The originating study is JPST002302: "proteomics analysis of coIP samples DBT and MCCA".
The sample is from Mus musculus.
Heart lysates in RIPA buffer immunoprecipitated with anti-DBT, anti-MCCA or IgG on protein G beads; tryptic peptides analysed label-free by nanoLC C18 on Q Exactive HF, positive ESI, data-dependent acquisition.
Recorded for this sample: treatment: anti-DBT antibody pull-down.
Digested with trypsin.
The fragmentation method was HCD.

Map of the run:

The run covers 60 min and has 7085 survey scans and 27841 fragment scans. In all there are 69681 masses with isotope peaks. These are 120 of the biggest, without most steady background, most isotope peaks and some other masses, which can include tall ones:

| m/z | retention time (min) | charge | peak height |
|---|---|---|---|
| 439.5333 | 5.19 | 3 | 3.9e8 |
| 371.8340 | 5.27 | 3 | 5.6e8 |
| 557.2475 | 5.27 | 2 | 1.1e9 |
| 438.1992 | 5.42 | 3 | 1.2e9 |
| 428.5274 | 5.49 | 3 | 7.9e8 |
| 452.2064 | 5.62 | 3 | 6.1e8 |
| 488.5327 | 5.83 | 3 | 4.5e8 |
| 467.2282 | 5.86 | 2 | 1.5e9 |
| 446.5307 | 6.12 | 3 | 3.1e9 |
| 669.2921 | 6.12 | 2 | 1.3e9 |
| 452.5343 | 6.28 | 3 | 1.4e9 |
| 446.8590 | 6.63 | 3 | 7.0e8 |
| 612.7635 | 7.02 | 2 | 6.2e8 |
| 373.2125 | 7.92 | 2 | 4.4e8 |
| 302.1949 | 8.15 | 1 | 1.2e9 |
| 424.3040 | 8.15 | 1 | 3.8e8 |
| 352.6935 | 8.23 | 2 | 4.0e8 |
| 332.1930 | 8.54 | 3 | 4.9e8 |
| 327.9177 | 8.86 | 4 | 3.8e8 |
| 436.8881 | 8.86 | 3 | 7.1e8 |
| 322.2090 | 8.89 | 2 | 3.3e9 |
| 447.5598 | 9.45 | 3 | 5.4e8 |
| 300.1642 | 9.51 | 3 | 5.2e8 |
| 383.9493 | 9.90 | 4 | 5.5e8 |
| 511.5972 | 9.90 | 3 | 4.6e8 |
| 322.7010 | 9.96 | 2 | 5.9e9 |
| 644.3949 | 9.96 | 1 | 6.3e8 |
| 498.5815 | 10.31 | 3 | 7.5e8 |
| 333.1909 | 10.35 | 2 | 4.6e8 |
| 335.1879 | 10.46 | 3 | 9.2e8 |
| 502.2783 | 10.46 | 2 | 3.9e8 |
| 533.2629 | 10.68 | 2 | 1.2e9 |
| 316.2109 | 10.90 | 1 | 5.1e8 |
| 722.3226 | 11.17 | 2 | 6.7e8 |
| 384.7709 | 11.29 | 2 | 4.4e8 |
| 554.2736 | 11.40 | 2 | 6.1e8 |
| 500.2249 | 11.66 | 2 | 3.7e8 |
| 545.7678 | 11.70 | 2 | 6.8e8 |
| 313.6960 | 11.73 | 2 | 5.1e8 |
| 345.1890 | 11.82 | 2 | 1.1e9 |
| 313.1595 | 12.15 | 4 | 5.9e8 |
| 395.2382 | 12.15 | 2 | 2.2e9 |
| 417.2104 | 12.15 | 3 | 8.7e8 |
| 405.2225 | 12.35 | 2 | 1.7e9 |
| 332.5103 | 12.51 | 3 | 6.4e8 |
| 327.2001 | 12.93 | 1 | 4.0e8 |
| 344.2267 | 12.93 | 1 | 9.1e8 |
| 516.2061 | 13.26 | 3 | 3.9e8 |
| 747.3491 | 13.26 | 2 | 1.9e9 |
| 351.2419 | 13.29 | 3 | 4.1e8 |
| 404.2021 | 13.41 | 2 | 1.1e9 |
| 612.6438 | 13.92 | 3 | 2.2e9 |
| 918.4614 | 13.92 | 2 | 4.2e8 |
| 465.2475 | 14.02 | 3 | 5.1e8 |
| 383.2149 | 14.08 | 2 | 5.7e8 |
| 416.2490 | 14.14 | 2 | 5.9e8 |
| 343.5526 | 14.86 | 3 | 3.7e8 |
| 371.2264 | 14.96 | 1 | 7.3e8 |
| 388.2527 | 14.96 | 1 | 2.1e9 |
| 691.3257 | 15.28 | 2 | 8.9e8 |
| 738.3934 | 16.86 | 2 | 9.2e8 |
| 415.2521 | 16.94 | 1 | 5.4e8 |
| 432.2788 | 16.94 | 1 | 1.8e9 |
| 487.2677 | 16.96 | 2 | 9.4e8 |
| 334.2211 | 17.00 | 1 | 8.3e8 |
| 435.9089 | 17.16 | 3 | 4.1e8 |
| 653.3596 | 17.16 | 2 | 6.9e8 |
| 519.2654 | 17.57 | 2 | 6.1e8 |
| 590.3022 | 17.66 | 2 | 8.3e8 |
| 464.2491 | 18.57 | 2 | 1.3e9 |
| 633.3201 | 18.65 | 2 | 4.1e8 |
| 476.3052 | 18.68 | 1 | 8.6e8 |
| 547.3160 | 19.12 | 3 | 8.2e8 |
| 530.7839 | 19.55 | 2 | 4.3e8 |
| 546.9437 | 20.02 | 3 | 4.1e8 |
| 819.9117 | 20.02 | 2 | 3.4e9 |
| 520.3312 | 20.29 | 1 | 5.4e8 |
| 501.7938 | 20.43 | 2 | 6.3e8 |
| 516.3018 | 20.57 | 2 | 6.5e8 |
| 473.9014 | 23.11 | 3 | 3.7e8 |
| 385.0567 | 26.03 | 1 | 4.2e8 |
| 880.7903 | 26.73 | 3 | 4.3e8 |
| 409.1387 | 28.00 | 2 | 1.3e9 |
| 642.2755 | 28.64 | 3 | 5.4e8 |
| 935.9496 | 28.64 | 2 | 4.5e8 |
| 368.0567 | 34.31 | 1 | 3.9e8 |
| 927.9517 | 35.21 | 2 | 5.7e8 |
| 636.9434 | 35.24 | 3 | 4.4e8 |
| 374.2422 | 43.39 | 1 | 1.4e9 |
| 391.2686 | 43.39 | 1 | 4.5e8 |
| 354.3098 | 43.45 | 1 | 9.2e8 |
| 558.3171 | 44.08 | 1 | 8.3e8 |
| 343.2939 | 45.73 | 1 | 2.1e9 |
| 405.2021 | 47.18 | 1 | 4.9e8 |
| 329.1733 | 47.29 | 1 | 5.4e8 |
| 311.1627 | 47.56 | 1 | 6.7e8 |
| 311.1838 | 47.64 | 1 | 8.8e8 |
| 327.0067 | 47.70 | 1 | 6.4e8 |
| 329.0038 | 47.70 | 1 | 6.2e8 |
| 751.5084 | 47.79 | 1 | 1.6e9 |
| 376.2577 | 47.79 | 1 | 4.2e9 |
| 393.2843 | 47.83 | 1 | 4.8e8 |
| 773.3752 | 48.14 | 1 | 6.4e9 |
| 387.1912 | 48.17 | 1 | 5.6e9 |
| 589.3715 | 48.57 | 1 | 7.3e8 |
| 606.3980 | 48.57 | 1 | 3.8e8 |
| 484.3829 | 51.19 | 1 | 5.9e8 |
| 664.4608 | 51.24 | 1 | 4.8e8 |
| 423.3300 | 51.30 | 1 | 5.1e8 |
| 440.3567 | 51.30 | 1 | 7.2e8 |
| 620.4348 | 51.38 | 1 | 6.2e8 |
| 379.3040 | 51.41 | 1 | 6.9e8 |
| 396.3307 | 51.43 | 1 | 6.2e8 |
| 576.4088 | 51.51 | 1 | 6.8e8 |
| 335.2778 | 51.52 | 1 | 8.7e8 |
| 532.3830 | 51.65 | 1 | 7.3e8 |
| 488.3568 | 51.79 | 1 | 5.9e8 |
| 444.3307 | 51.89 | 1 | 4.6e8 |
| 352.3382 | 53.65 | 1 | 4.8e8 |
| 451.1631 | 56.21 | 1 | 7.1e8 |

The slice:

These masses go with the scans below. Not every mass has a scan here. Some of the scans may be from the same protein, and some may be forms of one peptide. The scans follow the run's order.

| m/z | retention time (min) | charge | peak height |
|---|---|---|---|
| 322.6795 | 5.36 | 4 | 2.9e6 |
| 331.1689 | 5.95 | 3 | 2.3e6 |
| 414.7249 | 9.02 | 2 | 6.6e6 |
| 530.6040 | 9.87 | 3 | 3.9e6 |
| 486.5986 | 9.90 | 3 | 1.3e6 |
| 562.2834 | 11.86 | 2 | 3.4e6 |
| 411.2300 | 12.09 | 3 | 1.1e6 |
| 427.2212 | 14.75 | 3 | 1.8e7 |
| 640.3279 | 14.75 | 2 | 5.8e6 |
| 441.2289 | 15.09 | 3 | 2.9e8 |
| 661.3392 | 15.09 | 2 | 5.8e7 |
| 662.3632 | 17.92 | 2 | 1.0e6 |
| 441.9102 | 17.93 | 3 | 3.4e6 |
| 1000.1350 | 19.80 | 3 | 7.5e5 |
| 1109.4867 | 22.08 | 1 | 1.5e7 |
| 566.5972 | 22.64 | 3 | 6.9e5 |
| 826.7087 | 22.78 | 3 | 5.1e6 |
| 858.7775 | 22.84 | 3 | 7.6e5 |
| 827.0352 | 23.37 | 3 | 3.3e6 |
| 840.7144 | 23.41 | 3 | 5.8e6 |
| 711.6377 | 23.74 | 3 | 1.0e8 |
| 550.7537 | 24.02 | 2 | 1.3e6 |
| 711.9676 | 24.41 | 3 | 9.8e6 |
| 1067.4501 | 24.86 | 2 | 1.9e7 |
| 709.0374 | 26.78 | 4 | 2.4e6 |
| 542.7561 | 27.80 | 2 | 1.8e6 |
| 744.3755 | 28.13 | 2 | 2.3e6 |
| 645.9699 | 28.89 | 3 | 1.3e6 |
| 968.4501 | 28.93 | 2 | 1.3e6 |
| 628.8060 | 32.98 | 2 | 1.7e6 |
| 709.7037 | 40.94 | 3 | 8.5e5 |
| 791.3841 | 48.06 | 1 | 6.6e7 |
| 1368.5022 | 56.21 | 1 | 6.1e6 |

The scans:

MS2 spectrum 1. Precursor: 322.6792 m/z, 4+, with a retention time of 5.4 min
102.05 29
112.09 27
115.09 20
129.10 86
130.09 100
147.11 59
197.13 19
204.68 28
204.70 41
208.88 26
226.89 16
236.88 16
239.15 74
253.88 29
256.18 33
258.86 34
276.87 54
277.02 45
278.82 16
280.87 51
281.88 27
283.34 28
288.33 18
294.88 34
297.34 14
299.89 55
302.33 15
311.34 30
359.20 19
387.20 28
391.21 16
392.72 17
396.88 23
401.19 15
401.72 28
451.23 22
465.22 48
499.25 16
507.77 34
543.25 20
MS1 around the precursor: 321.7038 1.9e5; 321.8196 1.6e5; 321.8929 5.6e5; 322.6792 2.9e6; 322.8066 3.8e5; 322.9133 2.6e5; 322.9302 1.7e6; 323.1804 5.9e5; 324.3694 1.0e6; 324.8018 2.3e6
Ranked matches:
- VRTQ[Deamidated]EREQIK | 0.40
- VRTQEREQ[Deamidated]IK | 0.10
Same sequence; the site is what is uncertain.
From: Keratin, type II cytoskeletal 79 (Krt79, Q8VED5) (or a close relative), a common contaminant, if the peptide is right
Identified fragments (first sequence): 130.09 y1-NH3; 129.10 y1-H2O; 239.15 b2-NH3; 147.11 y1; 507.77 y8-H2O^2+; 256.18 b2; 102.05 imm E; 401.72 y6^2+; 387.20 int(RTQ[Deamidated]); 112.09 imm R-NH3; 396.88 y9^3+; 543.25 int(EREQ); 392.72 y6-H2O^2+

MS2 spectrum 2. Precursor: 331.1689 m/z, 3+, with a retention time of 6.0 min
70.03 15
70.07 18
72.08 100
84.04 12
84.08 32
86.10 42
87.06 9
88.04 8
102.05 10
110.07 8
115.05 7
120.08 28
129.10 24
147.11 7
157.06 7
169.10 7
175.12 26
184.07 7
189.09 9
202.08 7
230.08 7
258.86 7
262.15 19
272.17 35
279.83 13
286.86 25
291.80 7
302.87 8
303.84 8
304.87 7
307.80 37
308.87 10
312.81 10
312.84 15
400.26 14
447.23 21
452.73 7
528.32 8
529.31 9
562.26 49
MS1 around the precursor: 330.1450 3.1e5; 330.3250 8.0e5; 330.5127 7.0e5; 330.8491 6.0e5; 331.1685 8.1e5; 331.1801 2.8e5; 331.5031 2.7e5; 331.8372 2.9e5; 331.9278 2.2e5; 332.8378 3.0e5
Ranked matches:
- SNN[Deamidated]FQKPR | 0.50
- SNNFQ[Deamidated]KPR | 0.40
- SN[Deamidated]NFQKPR | 0.05
Same sequence; the site is what is uncertain.
From: Myosin-6 (Myh6, Q02566) (or a close relative)
Identified fragments (first sequence): 272.17 y2; 84.08 imm K-NH3; 120.08 imm F; 175.12 y1; 70.07 imm P; 400.26 y3; 84.04 imm Q-NH3; 87.06 imm N; 528.32 y4; 184.07 b2-H2O; 202.08 b2; 452.73 y7^2+

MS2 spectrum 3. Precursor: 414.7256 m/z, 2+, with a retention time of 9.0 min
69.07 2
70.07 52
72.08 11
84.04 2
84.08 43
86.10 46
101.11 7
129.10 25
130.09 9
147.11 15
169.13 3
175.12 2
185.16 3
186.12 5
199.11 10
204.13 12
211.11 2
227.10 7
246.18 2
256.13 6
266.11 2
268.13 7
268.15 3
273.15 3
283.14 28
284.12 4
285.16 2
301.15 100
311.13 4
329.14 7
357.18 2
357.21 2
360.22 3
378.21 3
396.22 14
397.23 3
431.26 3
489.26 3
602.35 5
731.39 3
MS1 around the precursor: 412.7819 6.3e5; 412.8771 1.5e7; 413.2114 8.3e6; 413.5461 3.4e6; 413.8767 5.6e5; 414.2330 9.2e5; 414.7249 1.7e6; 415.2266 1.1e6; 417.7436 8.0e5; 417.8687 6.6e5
Ranked matches:
- [Delta:H(2)C(2)]-AEIENVK | 0.75
From: Keratin, type II cytoskeletal 2 oral (Krt76, Q3UV17) (or a close relative), a common contaminant, if the peptide is right
Identified fragments: 70.07 a1; 86.10 imm L/I; 84.08 imm K-NH3; 129.10 y1-H2O; 147.11 y1; 72.08 imm V; 199.11 a2; 130.09 y1-NH3; 227.10 b2; 101.11 imm K; 602.35 y5; 731.39 y6; 360.22 y3; 489.26 y4; 357.18 int(IEN); 84.04 imm E-H2O; 246.18 y2

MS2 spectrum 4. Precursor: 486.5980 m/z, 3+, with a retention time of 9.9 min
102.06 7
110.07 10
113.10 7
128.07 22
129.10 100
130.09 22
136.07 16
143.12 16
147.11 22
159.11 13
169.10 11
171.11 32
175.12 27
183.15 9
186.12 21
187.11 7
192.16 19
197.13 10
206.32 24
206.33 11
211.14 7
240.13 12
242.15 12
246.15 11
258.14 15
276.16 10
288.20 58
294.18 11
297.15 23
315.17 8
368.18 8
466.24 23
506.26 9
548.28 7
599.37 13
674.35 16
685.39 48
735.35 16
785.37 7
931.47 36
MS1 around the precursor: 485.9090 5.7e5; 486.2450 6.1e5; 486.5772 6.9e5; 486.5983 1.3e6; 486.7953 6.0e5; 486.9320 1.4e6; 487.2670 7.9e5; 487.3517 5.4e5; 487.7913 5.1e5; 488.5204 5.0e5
Ranked matches:
- IGAVSVPVHNAHEK | 0.90
From: von Willebrand factor A domain-containing protein 8 (Vwa8, Q8CC88)
Identified fragments: 129.10 y1-H2O; 931.47 y8; 171.11 b2; 466.24 y8^2+; 147.11 y1; 130.09 y1-NH3; 143.12 a2; 735.35 y6; 258.14 y2-H2O; 242.15 b3; 110.07 imm H; 276.16 y2; 315.17 int(GAVS); 368.18 y6^2+; 102.06 imm E

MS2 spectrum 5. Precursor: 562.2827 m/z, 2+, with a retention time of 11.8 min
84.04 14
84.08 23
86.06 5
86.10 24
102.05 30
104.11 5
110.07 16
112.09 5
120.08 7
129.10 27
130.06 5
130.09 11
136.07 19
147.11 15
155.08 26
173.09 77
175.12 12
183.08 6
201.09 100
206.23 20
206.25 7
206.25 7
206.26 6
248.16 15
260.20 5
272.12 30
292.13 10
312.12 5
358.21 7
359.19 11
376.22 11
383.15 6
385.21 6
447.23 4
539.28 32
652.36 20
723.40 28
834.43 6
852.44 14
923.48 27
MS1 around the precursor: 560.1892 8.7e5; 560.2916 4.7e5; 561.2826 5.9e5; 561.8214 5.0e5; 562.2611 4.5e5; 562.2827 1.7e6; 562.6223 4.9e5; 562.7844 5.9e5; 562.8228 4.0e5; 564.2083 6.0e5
Ranked matches:
- AEAEALYQTK | 0.99
From: Keratin, type II cytoskeletal 2 oral (Krt76, Q3UV17) (or a close relative), a common contaminant
Identified fragments: 201.09 b2; 173.09 a2; 539.28 y4; 102.05 imm E; 272.12 b3; 723.40 y6; 923.48 y8; 129.10 y1-H2O; 86.10 imm L/I; 84.08 imm K-NH3; 652.36 y5; 136.07 imm Y; 248.16 y2; 147.11 y1; 852.44 y7; 84.04 imm E-H2O; 359.19 y3-NH3; 130.09 y1-NH3; 376.22 y3; 292.13 int(YQ); 358.21 y3-H2O; 183.08 b2-H2O; 385.21 int(AEAL); 383.15 b4-H2O; 834.43 y7-H2O

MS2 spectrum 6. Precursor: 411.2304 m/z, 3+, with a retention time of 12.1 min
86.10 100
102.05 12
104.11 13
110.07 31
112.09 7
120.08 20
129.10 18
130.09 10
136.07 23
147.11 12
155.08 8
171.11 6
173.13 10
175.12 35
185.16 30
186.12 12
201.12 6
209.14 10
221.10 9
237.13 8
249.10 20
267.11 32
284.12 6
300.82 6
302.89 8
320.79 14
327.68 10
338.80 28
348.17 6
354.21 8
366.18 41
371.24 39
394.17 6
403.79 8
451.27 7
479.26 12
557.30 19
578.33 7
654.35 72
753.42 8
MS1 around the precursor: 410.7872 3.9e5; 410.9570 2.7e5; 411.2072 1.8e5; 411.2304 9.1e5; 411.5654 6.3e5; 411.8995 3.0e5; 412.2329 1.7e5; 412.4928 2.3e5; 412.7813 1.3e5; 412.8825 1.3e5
Ranked matches:
- LVEHVPGQ[Deamidated]PVR | 0.98
From: Laminin subunit alpha-2 (Lama2, Q60675)
Identified fragments: 86.10 imm L/I; 654.35 y6; 366.18 int(VEH); 371.24 y3; 175.12 y1; 267.11 int(EH); 110.07 imm H; 185.16 a2; 249.10 int(EH-H2O); 557.30 y5; 479.26 b4; 102.05 imm E; 186.12 y3^2+; 327.68 y6^2+; 209.14 int(HV-CO); 354.21 y3-NH3; 753.42 y7; 237.13 int(HV); 155.08 int(PG); 578.33 b5; 451.27 a4; 112.09 imm R-NH3; 348.17 int(VEH-H2O); 284.12 int(PGQ[Deamidated])

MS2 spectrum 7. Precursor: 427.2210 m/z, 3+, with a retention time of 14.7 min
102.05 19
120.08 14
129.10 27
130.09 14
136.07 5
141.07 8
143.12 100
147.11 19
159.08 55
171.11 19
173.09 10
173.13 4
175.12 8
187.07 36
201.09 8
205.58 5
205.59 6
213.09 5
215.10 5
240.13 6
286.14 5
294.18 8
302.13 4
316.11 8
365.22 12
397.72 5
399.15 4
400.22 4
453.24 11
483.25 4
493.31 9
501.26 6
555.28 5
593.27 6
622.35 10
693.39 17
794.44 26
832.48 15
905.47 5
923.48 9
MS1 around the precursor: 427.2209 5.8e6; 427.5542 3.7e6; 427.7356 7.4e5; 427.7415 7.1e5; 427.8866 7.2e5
Ranked matches:
- AVDAETAEKAFK | 0.99
From: Immunoglobulin G-binding protein G (spg, P06654, Streptococcus sp.), a common contaminant
Identified fragments: 143.12 a2; 159.08 int(DA-CO); 187.07 int(DA); 129.10 y1-H2O; 794.44 y7; 171.11 b2; 147.11 y1; 102.05 imm E; 693.39 y6; 120.08 imm F; 130.09 y1-NH3; 365.22 y3; 453.24 y8-H2O^2+; 173.09 int(TA); 622.35 y5; 493.31 y4; 923.48 y8; 201.09 int(AE); 316.11 int(DAE); 294.18 y2; 397.72 y7^2+; 215.10 int(VD); 555.28 y10^2+; 286.14 b3; 905.47 y8-H2O; 302.13 int(AET); 400.22 int(AEKA)

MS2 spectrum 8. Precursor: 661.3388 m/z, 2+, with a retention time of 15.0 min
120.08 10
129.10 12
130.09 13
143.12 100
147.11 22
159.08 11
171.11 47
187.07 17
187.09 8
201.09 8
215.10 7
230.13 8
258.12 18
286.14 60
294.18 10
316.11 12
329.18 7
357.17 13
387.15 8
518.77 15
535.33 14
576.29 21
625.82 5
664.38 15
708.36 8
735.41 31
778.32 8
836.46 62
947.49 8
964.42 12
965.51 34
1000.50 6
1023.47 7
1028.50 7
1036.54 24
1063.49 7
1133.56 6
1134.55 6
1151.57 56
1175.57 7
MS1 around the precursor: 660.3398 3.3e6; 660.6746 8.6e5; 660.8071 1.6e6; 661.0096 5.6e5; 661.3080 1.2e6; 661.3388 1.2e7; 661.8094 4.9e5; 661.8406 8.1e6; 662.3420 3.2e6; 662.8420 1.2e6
Relative to scan 7, the neutral mass is about 42.02 Da heavier. Recurring here: scan 7's b2, b3, y1 and y2. Moved by the same mass: that scan's y4 to 535.33, y5 to 664.38, y6 to 735.41, y7 to 836.46, y8 to 965.51.
Ranked matches:
- AVDAETAEK[Acetyl]AFK | 0.90
From: Immunoglobulin G-binding protein G (spg, P06654, Streptococcus sp.), a common contaminant
Identified fragments: 143.12 a2; 836.46 y7; 286.14 b3; 1151.57 y10; 171.11 b2; 965.51 y8; 735.41 y6; 1036.54 y9; 147.11 y1; 576.29 y10^2+; 187.07 int(DA); 518.77 y9^2+; 664.38 y5; 535.33 y4; 130.09 y1-NH3; 357.17 b4; 129.10 y1-H2O; 159.08 int(DA-CO); 294.18 y2; 120.08 imm F; 201.09 int(AE); 947.49 y8-H2O; 1028.50 b10; 1175.57 b11; 1134.55 y10-NH3; 1000.50 a10; 1133.56 y10-H2O; 625.82 y11^2+

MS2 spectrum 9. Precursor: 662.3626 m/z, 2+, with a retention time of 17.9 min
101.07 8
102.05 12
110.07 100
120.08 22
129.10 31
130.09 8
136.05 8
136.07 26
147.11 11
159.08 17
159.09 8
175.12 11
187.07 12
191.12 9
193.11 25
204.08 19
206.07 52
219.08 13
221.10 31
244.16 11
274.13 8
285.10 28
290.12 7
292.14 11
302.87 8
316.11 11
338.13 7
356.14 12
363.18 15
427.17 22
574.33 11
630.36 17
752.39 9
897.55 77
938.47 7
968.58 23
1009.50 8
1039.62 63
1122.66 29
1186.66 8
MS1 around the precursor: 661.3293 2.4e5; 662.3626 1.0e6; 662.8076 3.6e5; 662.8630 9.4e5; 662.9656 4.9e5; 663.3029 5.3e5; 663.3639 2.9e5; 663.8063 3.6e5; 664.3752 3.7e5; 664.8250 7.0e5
Ranked matches:
- HM[Oxidation]AAPLIGQLTR | 0.99
From: Laminin subunit alpha-2 (Lama2, Q60675)
Identified fragments: 110.07 imm H; 897.55 y8; 1039.62 y10; 221.10 b2-CH4SO; 1122.66 y11-CH4SO; 285.10 b2; 968.58 y9; 427.17 b4; 630.36 precursor-CH4SO^2+; 363.18 b4-CH4SO; 219.08 int(M[Oxidation]A); 356.14 b3; 292.14 b3-CH4SO; 175.12 y1; 574.33 y5; 1186.66 y11; 101.07 imm Q; 290.12 int(M[Oxidation]AA); 338.13 b3-H2O

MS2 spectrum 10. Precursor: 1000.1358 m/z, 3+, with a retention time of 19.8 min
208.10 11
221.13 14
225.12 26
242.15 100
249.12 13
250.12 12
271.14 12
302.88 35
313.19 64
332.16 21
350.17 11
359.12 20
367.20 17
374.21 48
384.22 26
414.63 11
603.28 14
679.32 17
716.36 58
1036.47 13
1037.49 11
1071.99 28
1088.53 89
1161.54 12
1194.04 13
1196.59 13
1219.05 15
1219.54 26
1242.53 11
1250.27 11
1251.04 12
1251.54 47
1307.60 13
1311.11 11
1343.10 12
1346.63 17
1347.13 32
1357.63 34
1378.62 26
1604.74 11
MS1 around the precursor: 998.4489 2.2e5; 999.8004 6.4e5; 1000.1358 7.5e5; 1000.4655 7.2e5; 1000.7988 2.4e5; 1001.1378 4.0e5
Ranked matches:
- LQAALDNEAGGRPAM[Oxidation]EPGN[Deamidated]GSLDLGGDAAGR at M+1 | 0.90
From: Heterogeneous nuclear ribonucleoprotein U (Hnrnpu, Q8VEK3)
Identified fragments: 242.15 b2; 1088.53 y12; 313.19 b3; 716.36 y8; 374.21 y4; 1251.54 y26^2+ isotope; 1357.63 y15; 1347.13 y29-CH4SO^2+ isotope; 1071.99 y23^2+; 1219.54 y26-CH4SO^2+ isotope; 225.12 b2-NH3; 1378.62 y29^2+; 384.22 b4; 359.12 int(DNE); 1346.63 y29-CH4SO^2+; 679.32 y15^2+; 367.20 b4-NH3; 1219.05 y26-CH4SO^2+; 603.28 y7; 1036.47 y22^2+; 1196.59 b12; 1343.10 y28^2+; 271.14 int(QAA); 1251.04 y26^2+; 1311.11 y28-CH4SO^2+; 1242.53 y26-NH3^2+

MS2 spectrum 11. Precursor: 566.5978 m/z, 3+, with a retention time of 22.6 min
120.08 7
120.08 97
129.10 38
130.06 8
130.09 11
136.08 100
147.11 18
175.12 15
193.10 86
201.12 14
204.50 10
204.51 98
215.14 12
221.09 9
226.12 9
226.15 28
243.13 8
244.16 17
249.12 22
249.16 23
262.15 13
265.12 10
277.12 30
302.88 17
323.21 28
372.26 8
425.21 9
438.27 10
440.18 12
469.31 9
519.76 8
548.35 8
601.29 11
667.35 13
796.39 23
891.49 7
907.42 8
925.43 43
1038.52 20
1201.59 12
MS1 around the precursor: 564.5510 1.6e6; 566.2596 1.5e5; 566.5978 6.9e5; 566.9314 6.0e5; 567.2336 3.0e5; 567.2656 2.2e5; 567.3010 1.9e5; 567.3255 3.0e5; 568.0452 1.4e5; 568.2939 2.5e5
Ranked matches:
- GYFEYIEENKYSR | 0.99
From: Heterogeneous nuclear ribonucleoprotein U (Hnrnpu, Q8VEK3)
Identified fragments: 136.08 imm Y; 120.08 imm F; 193.10 a2; 925.43 y7; 277.12 int(FE); 796.39 y6; 249.12 int(FE-CO); 1038.52 y8; 175.12 y1; 262.15 y2; 667.35 y5; 215.14 int(IE-CO); 1201.59 y9; 440.18 int(YFE); 601.29 y9^2+; 221.09 b2; 425.21 y3; 907.42 y7-H2O; 243.13 int(IE); 519.76 y8^2+

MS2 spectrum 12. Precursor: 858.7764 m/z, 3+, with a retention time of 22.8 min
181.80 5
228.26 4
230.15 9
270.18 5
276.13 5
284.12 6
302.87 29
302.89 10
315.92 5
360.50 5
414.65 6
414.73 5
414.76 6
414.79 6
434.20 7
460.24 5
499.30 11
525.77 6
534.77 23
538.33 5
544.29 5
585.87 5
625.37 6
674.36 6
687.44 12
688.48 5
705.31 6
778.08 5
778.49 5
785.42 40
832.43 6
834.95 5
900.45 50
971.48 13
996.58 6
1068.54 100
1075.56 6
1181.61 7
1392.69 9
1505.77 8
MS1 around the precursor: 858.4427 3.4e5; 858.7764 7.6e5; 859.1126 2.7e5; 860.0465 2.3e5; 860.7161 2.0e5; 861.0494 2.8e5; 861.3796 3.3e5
Ranked matches:
- TKTETITGFQVDAIPAN[Deamidated]GQTPVQR at M+1 | 0.90
From: Fibronectin (Fn1, P11276)
Identified fragments: 1068.54 y10; 900.45 y8; 785.42 y7; 534.77 y10^2+; 971.48 y9; 499.30 y4; 230.15 b2; 1392.69 b13; 1505.77 b14; 1181.61 y11; 434.20 int(TGFQ); 525.77 y10-H2O^2+; 674.36 b6; 284.12 int(PAN[Deamidated]); 832.43 b8; 276.13 int(FQ); 460.24 b4

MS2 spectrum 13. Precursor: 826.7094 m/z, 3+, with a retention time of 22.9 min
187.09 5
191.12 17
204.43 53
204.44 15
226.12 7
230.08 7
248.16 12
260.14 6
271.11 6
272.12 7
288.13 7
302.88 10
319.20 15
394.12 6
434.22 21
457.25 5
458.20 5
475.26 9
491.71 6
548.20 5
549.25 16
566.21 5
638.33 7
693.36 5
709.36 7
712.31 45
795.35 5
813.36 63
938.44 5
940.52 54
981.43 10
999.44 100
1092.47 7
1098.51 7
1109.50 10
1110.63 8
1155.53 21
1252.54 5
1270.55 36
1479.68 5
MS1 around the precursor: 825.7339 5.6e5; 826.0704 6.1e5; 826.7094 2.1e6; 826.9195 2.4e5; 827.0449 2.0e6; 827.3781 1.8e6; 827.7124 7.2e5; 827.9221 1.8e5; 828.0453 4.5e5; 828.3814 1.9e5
Ranked matches:
- AFKQYANDNGVDGVWTYDDATK | 0.99
From: Immunoglobulin G-binding protein G (spg, P06654, Streptococcus sp.), a common contaminant
Identified fragments: 999.44 y8; 813.36 y7; 712.31 y6; 1270.55 y11; 434.22 y4; 1155.53 y10; 191.12 a2; 549.25 y5; 319.20 y3; 248.16 y2; 981.43 y8-H2O; 1109.50 b10; 475.26 b4; 272.12 int(GVD); 638.33 b5; 230.08 int(ND); 288.13 int(WT); 1092.47 b10-NH3; 1098.51 y9; 709.36 b6; 491.71 y8-NH3^2+; 260.14 int(WT-CO); 394.12 int(YDD); 938.44 b8; 795.35 y7-H2O; 457.25 b4-H2O; 458.20 int(DGVW); 1252.54 y11-H2O; 1479.68 b14

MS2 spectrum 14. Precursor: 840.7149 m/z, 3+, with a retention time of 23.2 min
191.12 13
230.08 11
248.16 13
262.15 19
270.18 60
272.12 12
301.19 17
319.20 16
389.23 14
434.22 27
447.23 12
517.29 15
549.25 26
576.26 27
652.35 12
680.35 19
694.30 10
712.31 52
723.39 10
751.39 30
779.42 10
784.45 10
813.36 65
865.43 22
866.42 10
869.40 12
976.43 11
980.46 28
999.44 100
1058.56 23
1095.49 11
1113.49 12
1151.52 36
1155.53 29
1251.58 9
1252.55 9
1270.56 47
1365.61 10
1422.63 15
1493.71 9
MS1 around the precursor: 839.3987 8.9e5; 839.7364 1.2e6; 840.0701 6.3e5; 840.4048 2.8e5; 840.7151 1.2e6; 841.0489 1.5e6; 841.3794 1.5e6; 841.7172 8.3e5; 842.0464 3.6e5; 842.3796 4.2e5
Relative to scan 13, the neutral mass is about 42.02 Da heavier. Recurring here: scan 13's y3, y4, y5, y6, y7, y8, y10 and y11. Moved by the same mass: scan 13's b4 to 517.29, b5 to 680.35, b6 to 751.39, b8 to 980.46, b10 to 1151.52.
Ranked matches:
- [Acetyl]-AFKQYANDNGVDGVWTYDDATK | 0.98
From: Immunoglobulin G-binding protein G (spg, P06654, Streptococcus sp.), a common contaminant
Identified fragments: 999.44 y8; 813.36 y7; 712.31 y6; 1270.56 y11; 1151.52 b10; 751.39 b6; 1155.53 y10; 980.46 b8; 434.22 y4; 576.26 b10^2+; 549.25 y5; 865.43 b7; 680.35 b5; 301.19 y3-H2O; 319.20 y3; 517.29 b4; 1422.63 b13; 248.16 y2; 272.12 int(GVD); 230.08 int(ND); 1365.61 b12; 694.30 y6-H2O; 1252.55 y11-H2O

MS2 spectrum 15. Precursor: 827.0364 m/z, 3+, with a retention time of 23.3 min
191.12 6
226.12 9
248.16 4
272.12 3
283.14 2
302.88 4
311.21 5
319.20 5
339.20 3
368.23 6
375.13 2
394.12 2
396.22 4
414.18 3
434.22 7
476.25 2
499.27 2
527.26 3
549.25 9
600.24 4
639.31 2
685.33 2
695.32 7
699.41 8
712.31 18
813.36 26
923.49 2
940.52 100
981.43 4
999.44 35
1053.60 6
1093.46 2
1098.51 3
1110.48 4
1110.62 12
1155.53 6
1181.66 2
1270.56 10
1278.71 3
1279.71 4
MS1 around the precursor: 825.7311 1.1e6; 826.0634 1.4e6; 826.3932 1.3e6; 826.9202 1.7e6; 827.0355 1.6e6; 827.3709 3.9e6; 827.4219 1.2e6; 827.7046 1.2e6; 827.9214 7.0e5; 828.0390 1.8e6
Relative to scan 13, this peptide measures about 0.98 Da heavier. Shared peaks include scan 13's y4, y5, y6, y7, y8, y9, y10 and y11. Moved by the same mass: scan 13's b4 to 476.25, b5 to 639.31, b10 to 1110.48.
Ranked matches:
- AFKQ[Deamidated]YANDNGVDGVWTYDDATK | 0.85
From: Immunoglobulin G-binding protein G (spg, P06654, Streptococcus sp.), a common contaminant
Identified fragments: 999.44 y8; 813.36 y7; 712.31 y6; 1270.56 y11; 549.25 y5; 434.22 y4; 191.12 a2; 1155.53 y10; 319.20 y3; 1110.48 b10; 248.16 y2; 981.43 y8-H2O; 272.12 int(GVD); 1098.51 y9; 476.25 b4; 639.31 b5; 394.12 int(YDD); 1093.46 b10-NH3

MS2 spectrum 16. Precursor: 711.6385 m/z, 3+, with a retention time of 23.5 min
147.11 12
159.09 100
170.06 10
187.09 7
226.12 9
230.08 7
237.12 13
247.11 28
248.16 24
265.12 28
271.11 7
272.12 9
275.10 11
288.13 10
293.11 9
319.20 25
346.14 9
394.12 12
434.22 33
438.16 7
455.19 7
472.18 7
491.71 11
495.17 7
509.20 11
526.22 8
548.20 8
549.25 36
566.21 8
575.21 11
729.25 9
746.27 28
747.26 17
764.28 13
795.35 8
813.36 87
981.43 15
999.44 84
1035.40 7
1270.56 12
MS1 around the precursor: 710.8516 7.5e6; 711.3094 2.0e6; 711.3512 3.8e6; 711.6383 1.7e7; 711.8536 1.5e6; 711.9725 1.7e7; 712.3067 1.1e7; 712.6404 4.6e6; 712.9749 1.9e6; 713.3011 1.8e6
Compared with scan 15, the neutral mass is about 346.19 Da lighter. The peaks in common include that scan's y2, y3, y4, y5, y7, y8 and y11. Moved by the same mass: that scan's b5 to 293.11 (b2 here), b10 to 764.28 (b7 here).
Ranked matches:
- Q[Deamidated]YANDNGVDGVWTYDDATK | 0.80
- QYANDN[Deamidated]GVDGVWTYDDATK | 0.15
Same sequence; the site is what is uncertain.
From: Immunoglobulin G-binding protein G (spg, P06654, Streptococcus sp.), a common contaminant
Identified fragments (first sequence): 159.09 imm W; 813.36 y7; 999.44 y8; 549.25 y5; 434.22 y4; 265.12 a2; 746.27 b7-H2O; 319.20 y3; 248.16 y2; 981.43 y8-H2O; 764.28 b7; 147.11 y1; 394.12 int(YDD); 1270.56 y11; 491.71 y8-NH3^2+; 275.10 b2-H2O; 575.21 b5-H2O; 288.13 int(WT); 293.11 b2; 272.12 int(GVD); 346.14 b3-H2O; 795.35 y7-H2O; 230.08 int(ND); 495.17 int(TYDD); 1035.40 b10

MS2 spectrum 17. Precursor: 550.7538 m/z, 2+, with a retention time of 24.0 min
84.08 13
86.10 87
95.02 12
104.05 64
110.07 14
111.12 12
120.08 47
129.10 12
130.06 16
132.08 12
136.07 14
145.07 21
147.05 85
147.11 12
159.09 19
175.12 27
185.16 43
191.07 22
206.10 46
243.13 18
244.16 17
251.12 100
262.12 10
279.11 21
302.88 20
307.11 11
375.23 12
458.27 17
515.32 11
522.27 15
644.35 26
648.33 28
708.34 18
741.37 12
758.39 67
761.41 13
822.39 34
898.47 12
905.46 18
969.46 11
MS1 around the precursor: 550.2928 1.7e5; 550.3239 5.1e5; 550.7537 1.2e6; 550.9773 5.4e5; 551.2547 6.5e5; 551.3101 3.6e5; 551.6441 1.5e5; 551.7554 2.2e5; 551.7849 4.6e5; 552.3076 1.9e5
Ranked matches:
- MFNWM[Oxidation]VTR | 0.99
From: Myosin-6 (Myh6, Q02566) (or a close relative)
Identified fragments: 251.12 a2; 758.39 y6-CH4SO; 104.05 imm M; 120.08 imm F; 822.39 y6; 175.12 y1; 644.35 y5-CH4SO; 279.11 b2; 159.09 imm W; 905.46 y7-CH4SO; 708.34 y5; 458.27 y4-CH4SO; 522.27 y4; 375.23 y3; 969.46 y7

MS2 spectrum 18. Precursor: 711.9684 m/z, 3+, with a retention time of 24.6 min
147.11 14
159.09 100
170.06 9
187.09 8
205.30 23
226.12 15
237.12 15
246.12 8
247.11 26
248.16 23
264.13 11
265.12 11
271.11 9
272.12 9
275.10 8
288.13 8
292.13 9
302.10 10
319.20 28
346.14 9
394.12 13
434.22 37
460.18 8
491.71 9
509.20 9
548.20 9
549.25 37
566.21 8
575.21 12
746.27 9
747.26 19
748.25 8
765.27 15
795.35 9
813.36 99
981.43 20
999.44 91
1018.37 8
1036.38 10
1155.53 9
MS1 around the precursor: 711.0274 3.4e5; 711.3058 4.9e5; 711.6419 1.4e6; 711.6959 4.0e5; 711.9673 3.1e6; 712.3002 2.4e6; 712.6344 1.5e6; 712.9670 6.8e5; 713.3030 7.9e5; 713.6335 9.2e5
Relative to scan 15, the neutral mass is about 345.20 Da lighter. The peaks in common include that scan's y2, y3, y4, y5, y7, y8 and y10. Shifted by that mass: scan 15's b10 to 765.27 (b7 here).
Ranked matches:
- QYAN[Deamidated]DN[Deamidated]GVDGVWTYDDATK | 0.60
- QYANDN[Deamidated]GVDGVWTYDDATK at M+1 | 0.15
- Q[Deamidated]YANDN[Deamidated]GVDGVWTYDDATK | 0.10
From: Immunoglobulin G-binding protein G (spg, P06654, Streptococcus sp.), a common contaminant
Identified fragments (first sequence): 159.09 imm W; 813.36 y7; 999.44 y8; 549.25 y5; 434.22 y4; 319.20 y3; 247.11 int(TY-H2O); 248.16 y2; 981.43 y8-H2O; 747.26 b7-H2O; 237.12 int(TY-CO); 765.27 b7; 147.11 y1; 394.12 int(YDD); 575.21 b5-H2O; 264.13 a2; 265.12 int(TY); 1036.38 b10; 302.10 int(AN[Deamidated]D); 795.35 y7-H2O; 292.13 b2; 346.14 b3-NH3; 272.12 int(N[Deamidated]GV); 1155.53 y10; 491.71 y8-NH3^2+; 460.18 b4-H2O; 288.13 int(WT); 275.10 b2-NH3; 1018.37 b10-H2O

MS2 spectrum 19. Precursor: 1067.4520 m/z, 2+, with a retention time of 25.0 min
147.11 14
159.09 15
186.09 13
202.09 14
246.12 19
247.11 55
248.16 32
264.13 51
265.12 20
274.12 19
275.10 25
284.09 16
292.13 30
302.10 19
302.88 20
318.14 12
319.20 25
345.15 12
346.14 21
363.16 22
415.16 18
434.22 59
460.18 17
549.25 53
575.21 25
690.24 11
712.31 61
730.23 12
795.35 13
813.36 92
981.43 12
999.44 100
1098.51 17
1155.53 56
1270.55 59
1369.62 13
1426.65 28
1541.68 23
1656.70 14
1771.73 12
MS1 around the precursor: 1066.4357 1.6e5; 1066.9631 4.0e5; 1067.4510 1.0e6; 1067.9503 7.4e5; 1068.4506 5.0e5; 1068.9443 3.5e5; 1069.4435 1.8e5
Ranked matches:
- QYANDN[Deamidated]GVDGVWTYDDATK at M+1 | 0.85
From: Immunoglobulin G-binding protein G (spg, P06654, Streptococcus sp.), a common contaminant
Identified fragments: 999.44 y8; 813.36 y7; 712.31 y6; 434.22 y4; 1270.55 y11; 1155.53 y10; 247.11 int(TY-H2O); 549.25 y5; 264.13 a2; 248.16 y2; 292.13 b2; 1426.65 y13; 575.21 b5-NH3; 319.20 y3; 275.10 b2-NH3; 1541.68 y14; 363.16 b3; 346.14 b3-NH3; 265.12 int(TY); 274.12 b2-H2O; 302.10 int(DDA); 460.18 b4-NH3; 1098.51 y9; 159.09 imm W; 1656.70 y15; 147.11 y1; 795.35 y7-H2O; 1369.62 y12; 186.09 int(AN); 345.15 b3-H2O; 981.43 y8-H2O; 690.24 b6-NH3

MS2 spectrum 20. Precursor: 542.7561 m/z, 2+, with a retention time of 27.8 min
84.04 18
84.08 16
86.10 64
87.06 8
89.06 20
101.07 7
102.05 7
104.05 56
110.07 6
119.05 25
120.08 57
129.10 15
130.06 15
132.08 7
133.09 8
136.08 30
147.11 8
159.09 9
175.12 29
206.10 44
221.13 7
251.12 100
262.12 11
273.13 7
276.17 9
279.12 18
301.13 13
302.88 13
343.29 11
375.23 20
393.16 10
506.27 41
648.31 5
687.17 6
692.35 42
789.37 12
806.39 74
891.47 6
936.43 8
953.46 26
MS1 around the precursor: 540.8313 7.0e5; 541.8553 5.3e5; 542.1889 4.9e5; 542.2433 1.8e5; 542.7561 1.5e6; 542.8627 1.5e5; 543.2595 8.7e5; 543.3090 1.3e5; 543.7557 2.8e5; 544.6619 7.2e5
Compared with scan 17, this peptide measures about 16.00 Da lighter. The peaks in common include scan 17's b2, y1 and y3. Moved by the same mass: that scan's y4 to 506.27, y5 to 692.35, y6 to 806.39, y7 to 953.46.
Ranked matches:
- MFNWMVTR | 0.99
From: Myosin-6 (Myh6, Q02566) (or a close relative)
Identified fragments: 251.12 a2; 806.39 y6; 120.08 imm F; 104.05 imm M; 692.35 y5; 506.27 y4; 175.12 y1; 953.46 y7; 375.23 y3; 279.12 b2; 301.13 int(NW); 789.37 y6-NH3; 262.12 int(FN); 393.16 b3; 276.17 y2; 159.09 imm W; 87.06 imm N; 936.43 y7-NH3; 273.13 int(NW-CO)

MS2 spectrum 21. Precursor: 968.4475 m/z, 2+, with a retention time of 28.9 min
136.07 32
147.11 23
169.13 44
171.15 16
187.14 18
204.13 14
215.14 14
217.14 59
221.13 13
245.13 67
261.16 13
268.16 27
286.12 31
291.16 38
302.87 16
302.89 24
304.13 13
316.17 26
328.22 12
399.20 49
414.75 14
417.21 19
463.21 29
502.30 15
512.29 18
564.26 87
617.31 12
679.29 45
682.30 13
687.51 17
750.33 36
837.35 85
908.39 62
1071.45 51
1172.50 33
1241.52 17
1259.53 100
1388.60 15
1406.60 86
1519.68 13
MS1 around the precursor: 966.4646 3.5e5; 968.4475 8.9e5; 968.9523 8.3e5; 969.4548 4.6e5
Ranked matches:
- LMATLFSTYASADTGDSGK | 0.99
From: Myosin-6 (Myh6, Q02566)
Identified fragments: 1259.53 y13; 564.26 y6; 1406.60 y14; 837.35 y9; 245.13 b2; 908.39 y10; 217.14 a2; 1071.45 y11; 399.20 b4-H2O; 679.29 y7; 291.16 y3; 750.33 y8; 1172.50 y12; 136.07 imm Y; 286.12 int(MAT-H2O); 463.21 y5; 316.17 b3; 147.11 y1; 417.21 b4; 512.29 b5-H2O; 187.14 int(TL-CO); 1241.52 y13-H2O; 1388.60 y14-H2O; 215.14 int(TL); 204.13 y2; 1519.68 y15; 261.16 int(LF); 304.13 int(MAT)

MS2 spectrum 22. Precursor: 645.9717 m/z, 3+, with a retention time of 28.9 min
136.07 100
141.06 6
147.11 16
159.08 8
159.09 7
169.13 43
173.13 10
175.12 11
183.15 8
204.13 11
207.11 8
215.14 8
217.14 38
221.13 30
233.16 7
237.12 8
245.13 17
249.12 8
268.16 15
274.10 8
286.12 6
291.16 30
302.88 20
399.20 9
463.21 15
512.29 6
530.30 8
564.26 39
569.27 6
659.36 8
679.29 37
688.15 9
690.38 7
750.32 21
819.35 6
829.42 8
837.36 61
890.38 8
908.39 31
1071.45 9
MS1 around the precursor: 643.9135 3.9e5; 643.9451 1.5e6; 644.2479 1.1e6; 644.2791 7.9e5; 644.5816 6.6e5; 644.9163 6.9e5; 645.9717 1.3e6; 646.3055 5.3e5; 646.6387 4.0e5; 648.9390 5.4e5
The same neutral mass as scan 21, at another charge and at about the same time. The peaks in common include that scan's y3, y5, y6, y7, y8, y9, y10 and y11.
Ranked matches:
- LMATLFSTYASADTGDSGK | 0.99
From: Myosin-6 (Myh6, Q02566)
Identified fragments: 136.07 imm Y; 837.36 y9; 564.26 y6; 217.14 a2; 679.29 y7; 908.39 y10; 291.16 y3; 750.32 y8; 245.13 b2; 147.11 y1; 463.21 y5; 204.13 y2; 399.20 b4-H2O; 1071.45 y11; 215.14 int(TL); 159.08 int(AS); 274.10 int(SAD); 530.30 b5; 890.38 y10-H2O; 659.36 b6-H2O; 512.29 b5-H2O; 141.06 int(AS-H2O)

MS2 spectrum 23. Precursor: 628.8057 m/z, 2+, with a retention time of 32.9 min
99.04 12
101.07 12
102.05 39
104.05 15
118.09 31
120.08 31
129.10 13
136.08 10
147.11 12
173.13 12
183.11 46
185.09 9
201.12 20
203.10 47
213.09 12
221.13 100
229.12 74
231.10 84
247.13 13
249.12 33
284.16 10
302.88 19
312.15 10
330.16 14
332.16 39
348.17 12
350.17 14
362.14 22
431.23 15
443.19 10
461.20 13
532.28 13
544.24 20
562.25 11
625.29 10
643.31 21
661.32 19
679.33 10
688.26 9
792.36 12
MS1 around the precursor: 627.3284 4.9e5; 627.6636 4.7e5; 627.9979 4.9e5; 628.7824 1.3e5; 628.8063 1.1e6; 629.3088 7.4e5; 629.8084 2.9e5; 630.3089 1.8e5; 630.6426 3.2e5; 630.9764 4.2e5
Ranked matches:
- TFTVTEMVTEV | 0.99
From: Immunoglobulin G-binding protein G (spg, P06654, Streptococcus sp.), a common contaminant
Identified fragments: 221.13 a2; 231.10 int(TE); 229.12 y2-H2O; 203.10 int(TE-CO); 183.11 int(TV-H2O); 102.05 imm E; 332.16 b3-H2O; 249.12 b2; 120.08 imm F; 118.09 y1; 362.14 int(TEM); 201.12 int(TV); 661.32 b6-H2O; 431.23 b4-H2O; 104.05 imm M; 330.16 y3-H2O; 350.17 b3; 461.20 int(VTEM); 247.13 y2; 532.28 b5-H2O; 348.17 y3; 213.09 int(TE-H2O); 792.36 b7-H2O; 173.13 int(TV-CO); 679.33 b6

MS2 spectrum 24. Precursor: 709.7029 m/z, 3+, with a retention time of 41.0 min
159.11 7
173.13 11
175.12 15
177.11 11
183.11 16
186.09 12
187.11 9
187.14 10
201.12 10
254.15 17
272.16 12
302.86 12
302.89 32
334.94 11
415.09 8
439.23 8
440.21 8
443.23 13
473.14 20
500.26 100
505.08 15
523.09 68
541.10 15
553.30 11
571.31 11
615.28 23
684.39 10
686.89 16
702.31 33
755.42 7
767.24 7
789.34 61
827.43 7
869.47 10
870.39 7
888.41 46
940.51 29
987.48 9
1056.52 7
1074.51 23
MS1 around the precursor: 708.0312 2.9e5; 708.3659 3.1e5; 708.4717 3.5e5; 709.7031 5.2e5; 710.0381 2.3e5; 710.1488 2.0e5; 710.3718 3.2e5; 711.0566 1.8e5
Ranked matches:
- LSAVEAIANAISVVSSN[Deamidated]GPGNR | 0.99
From: E3 ubiquitin-protein ligase UBR5 (Ubr5, Q80TP3)
Identified fragments: 500.26 y5; 789.34 y8; 888.41 y9; 702.31 y7; 940.51 b10; 1074.51 y11; 615.28 y6; 254.15 b3-H2O; 183.11 b2-H2O; 175.12 y1; 443.23 y4; 186.09 int(AN); 272.16 b3; 173.13 a2; 571.31 b6; 553.30 b6-H2O; 201.12 b2; 869.47 b9; 684.39 b7; 987.48 y10; 187.11 int(SV); 159.11 int(SV-CO); 870.39 y9-H2O; 755.42 b8

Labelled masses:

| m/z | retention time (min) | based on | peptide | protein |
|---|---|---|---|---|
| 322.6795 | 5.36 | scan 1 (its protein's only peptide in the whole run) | VRTQ[Deamidated]EREQIK (only a guess) | Krt79 (or a close relative), a contaminant, if the peptide is right (rests on one peptide) |
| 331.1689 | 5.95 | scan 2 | SNN[Deamidated]FQKPR (site uncertain) | Myh6 (or a close relative) |
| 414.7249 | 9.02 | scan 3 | [Delta:H(2)C(2)]-AEIENVK (uncertain) | Krt76 (or a close relative), a contaminant, if the peptide is right |
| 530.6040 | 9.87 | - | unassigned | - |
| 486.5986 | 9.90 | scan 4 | IGAVSVPVHNAHEK | Vwa8 |
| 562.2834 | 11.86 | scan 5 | AEAEALYQTK | Krt76 (or a close relative), a contaminant |
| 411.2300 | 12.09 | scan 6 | LVEHVPGQ[Deamidated]PVR | Lama2 |
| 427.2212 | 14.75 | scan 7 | AVDAETAEKAFK | spg of Streptococcus sp., a contaminant |
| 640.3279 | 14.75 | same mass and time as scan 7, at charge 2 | AVDAETAEKAFK | spg of Streptococcus sp., a contaminant |
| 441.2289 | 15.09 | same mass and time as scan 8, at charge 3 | AVDAETAEK[Acetyl]AFK | spg of Streptococcus sp., a contaminant |
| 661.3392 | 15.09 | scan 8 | AVDAETAEK[Acetyl]AFK | spg of Streptococcus sp., a contaminant |
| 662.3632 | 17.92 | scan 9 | HM[Oxidation]AAPLIGQLTR | Lama2 |
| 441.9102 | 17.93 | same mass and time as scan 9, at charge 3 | HM[Oxidation]AAPLIGQLTR | Lama2 |
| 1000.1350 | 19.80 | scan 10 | LQAALDNEAGGRPAM[Oxidation]EPGN[Deamidated]GSLDLGGDAAGR at M+1 | Hnrnpu |
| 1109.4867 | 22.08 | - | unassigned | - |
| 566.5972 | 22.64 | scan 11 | GYFEYIEENKYSR | Hnrnpu |
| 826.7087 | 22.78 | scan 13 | AFKQYANDNGVDGVWTYDDATK | spg of Streptococcus sp., a contaminant |
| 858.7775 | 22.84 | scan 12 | TKTETITGFQVDAIPAN[Deamidated]GQTPVQR at M+1 | Fn1 |
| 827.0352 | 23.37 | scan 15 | AFKQ[Deamidated]YANDNGVDGVWTYDDATK | spg of Streptococcus sp., a contaminant |
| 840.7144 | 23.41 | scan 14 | [Acetyl]-AFKQYANDNGVDGVWTYDDATK | spg of Streptococcus sp., a contaminant |
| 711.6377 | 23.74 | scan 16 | Q[Deamidated]YANDNGVDGVWTYDDATK (site uncertain) | spg of Streptococcus sp., a contaminant |
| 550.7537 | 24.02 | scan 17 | MFNWM[Oxidation]VTR | Myh6 (or a close relative) |
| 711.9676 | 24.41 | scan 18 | QYAN[Deamidated]DN[Deamidated]GVDGVWTYDDATK (modification uncertain) | spg of Streptococcus sp., a contaminant |
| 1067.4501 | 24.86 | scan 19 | QYANDN[Deamidated]GVDGVWTYDDATK at M+1 | spg of Streptococcus sp., a contaminant |
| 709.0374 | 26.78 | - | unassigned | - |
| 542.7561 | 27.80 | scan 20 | MFNWMVTR | Myh6 (or a close relative) |
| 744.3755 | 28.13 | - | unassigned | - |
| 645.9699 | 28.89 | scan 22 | LMATLFSTYASADTGDSGK | Myh6 |
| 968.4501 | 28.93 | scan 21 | LMATLFSTYASADTGDSGK | Myh6 |
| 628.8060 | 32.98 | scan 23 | TFTVTEMVTEV | spg of Streptococcus sp., a contaminant |
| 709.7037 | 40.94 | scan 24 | LSAVEAIANAISVVSSN[Deamidated]GPGNR | Ubr5 |
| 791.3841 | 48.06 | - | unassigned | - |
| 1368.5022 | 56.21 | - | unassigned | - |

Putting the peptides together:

- Scans 2, 17, 20, 21 and 22: 3 peptides of Myosin-6 (Myh6, Q02566). These scans cover residues 436-443, 561-568 and 617-635 of its 1938 residues. 2 of the peptides could also come from a close relative.
- Scans 6 and 9: 2 peptides of Laminin subunit alpha-2 (Lama2, Q60675). These scans cover residues 65-75 and 1286-1297 of its 3118 residues.
- Scans 7, 8, 13, 14, 15, 16, 18, 19 and 23: 4 peptides of Immunoglobulin G-binding protein G (spg, P06654, Streptococcus sp.), a common contaminant. These scans cover residues 316-357 of its 448 residues.
- Scans 10 and 11: 2 peptides of Heterogeneous nuclear ribonucleoprotein U (Hnrnpu, Q8VEK3). These scans cover residues 38-68 and 232-244 of its 800 residues.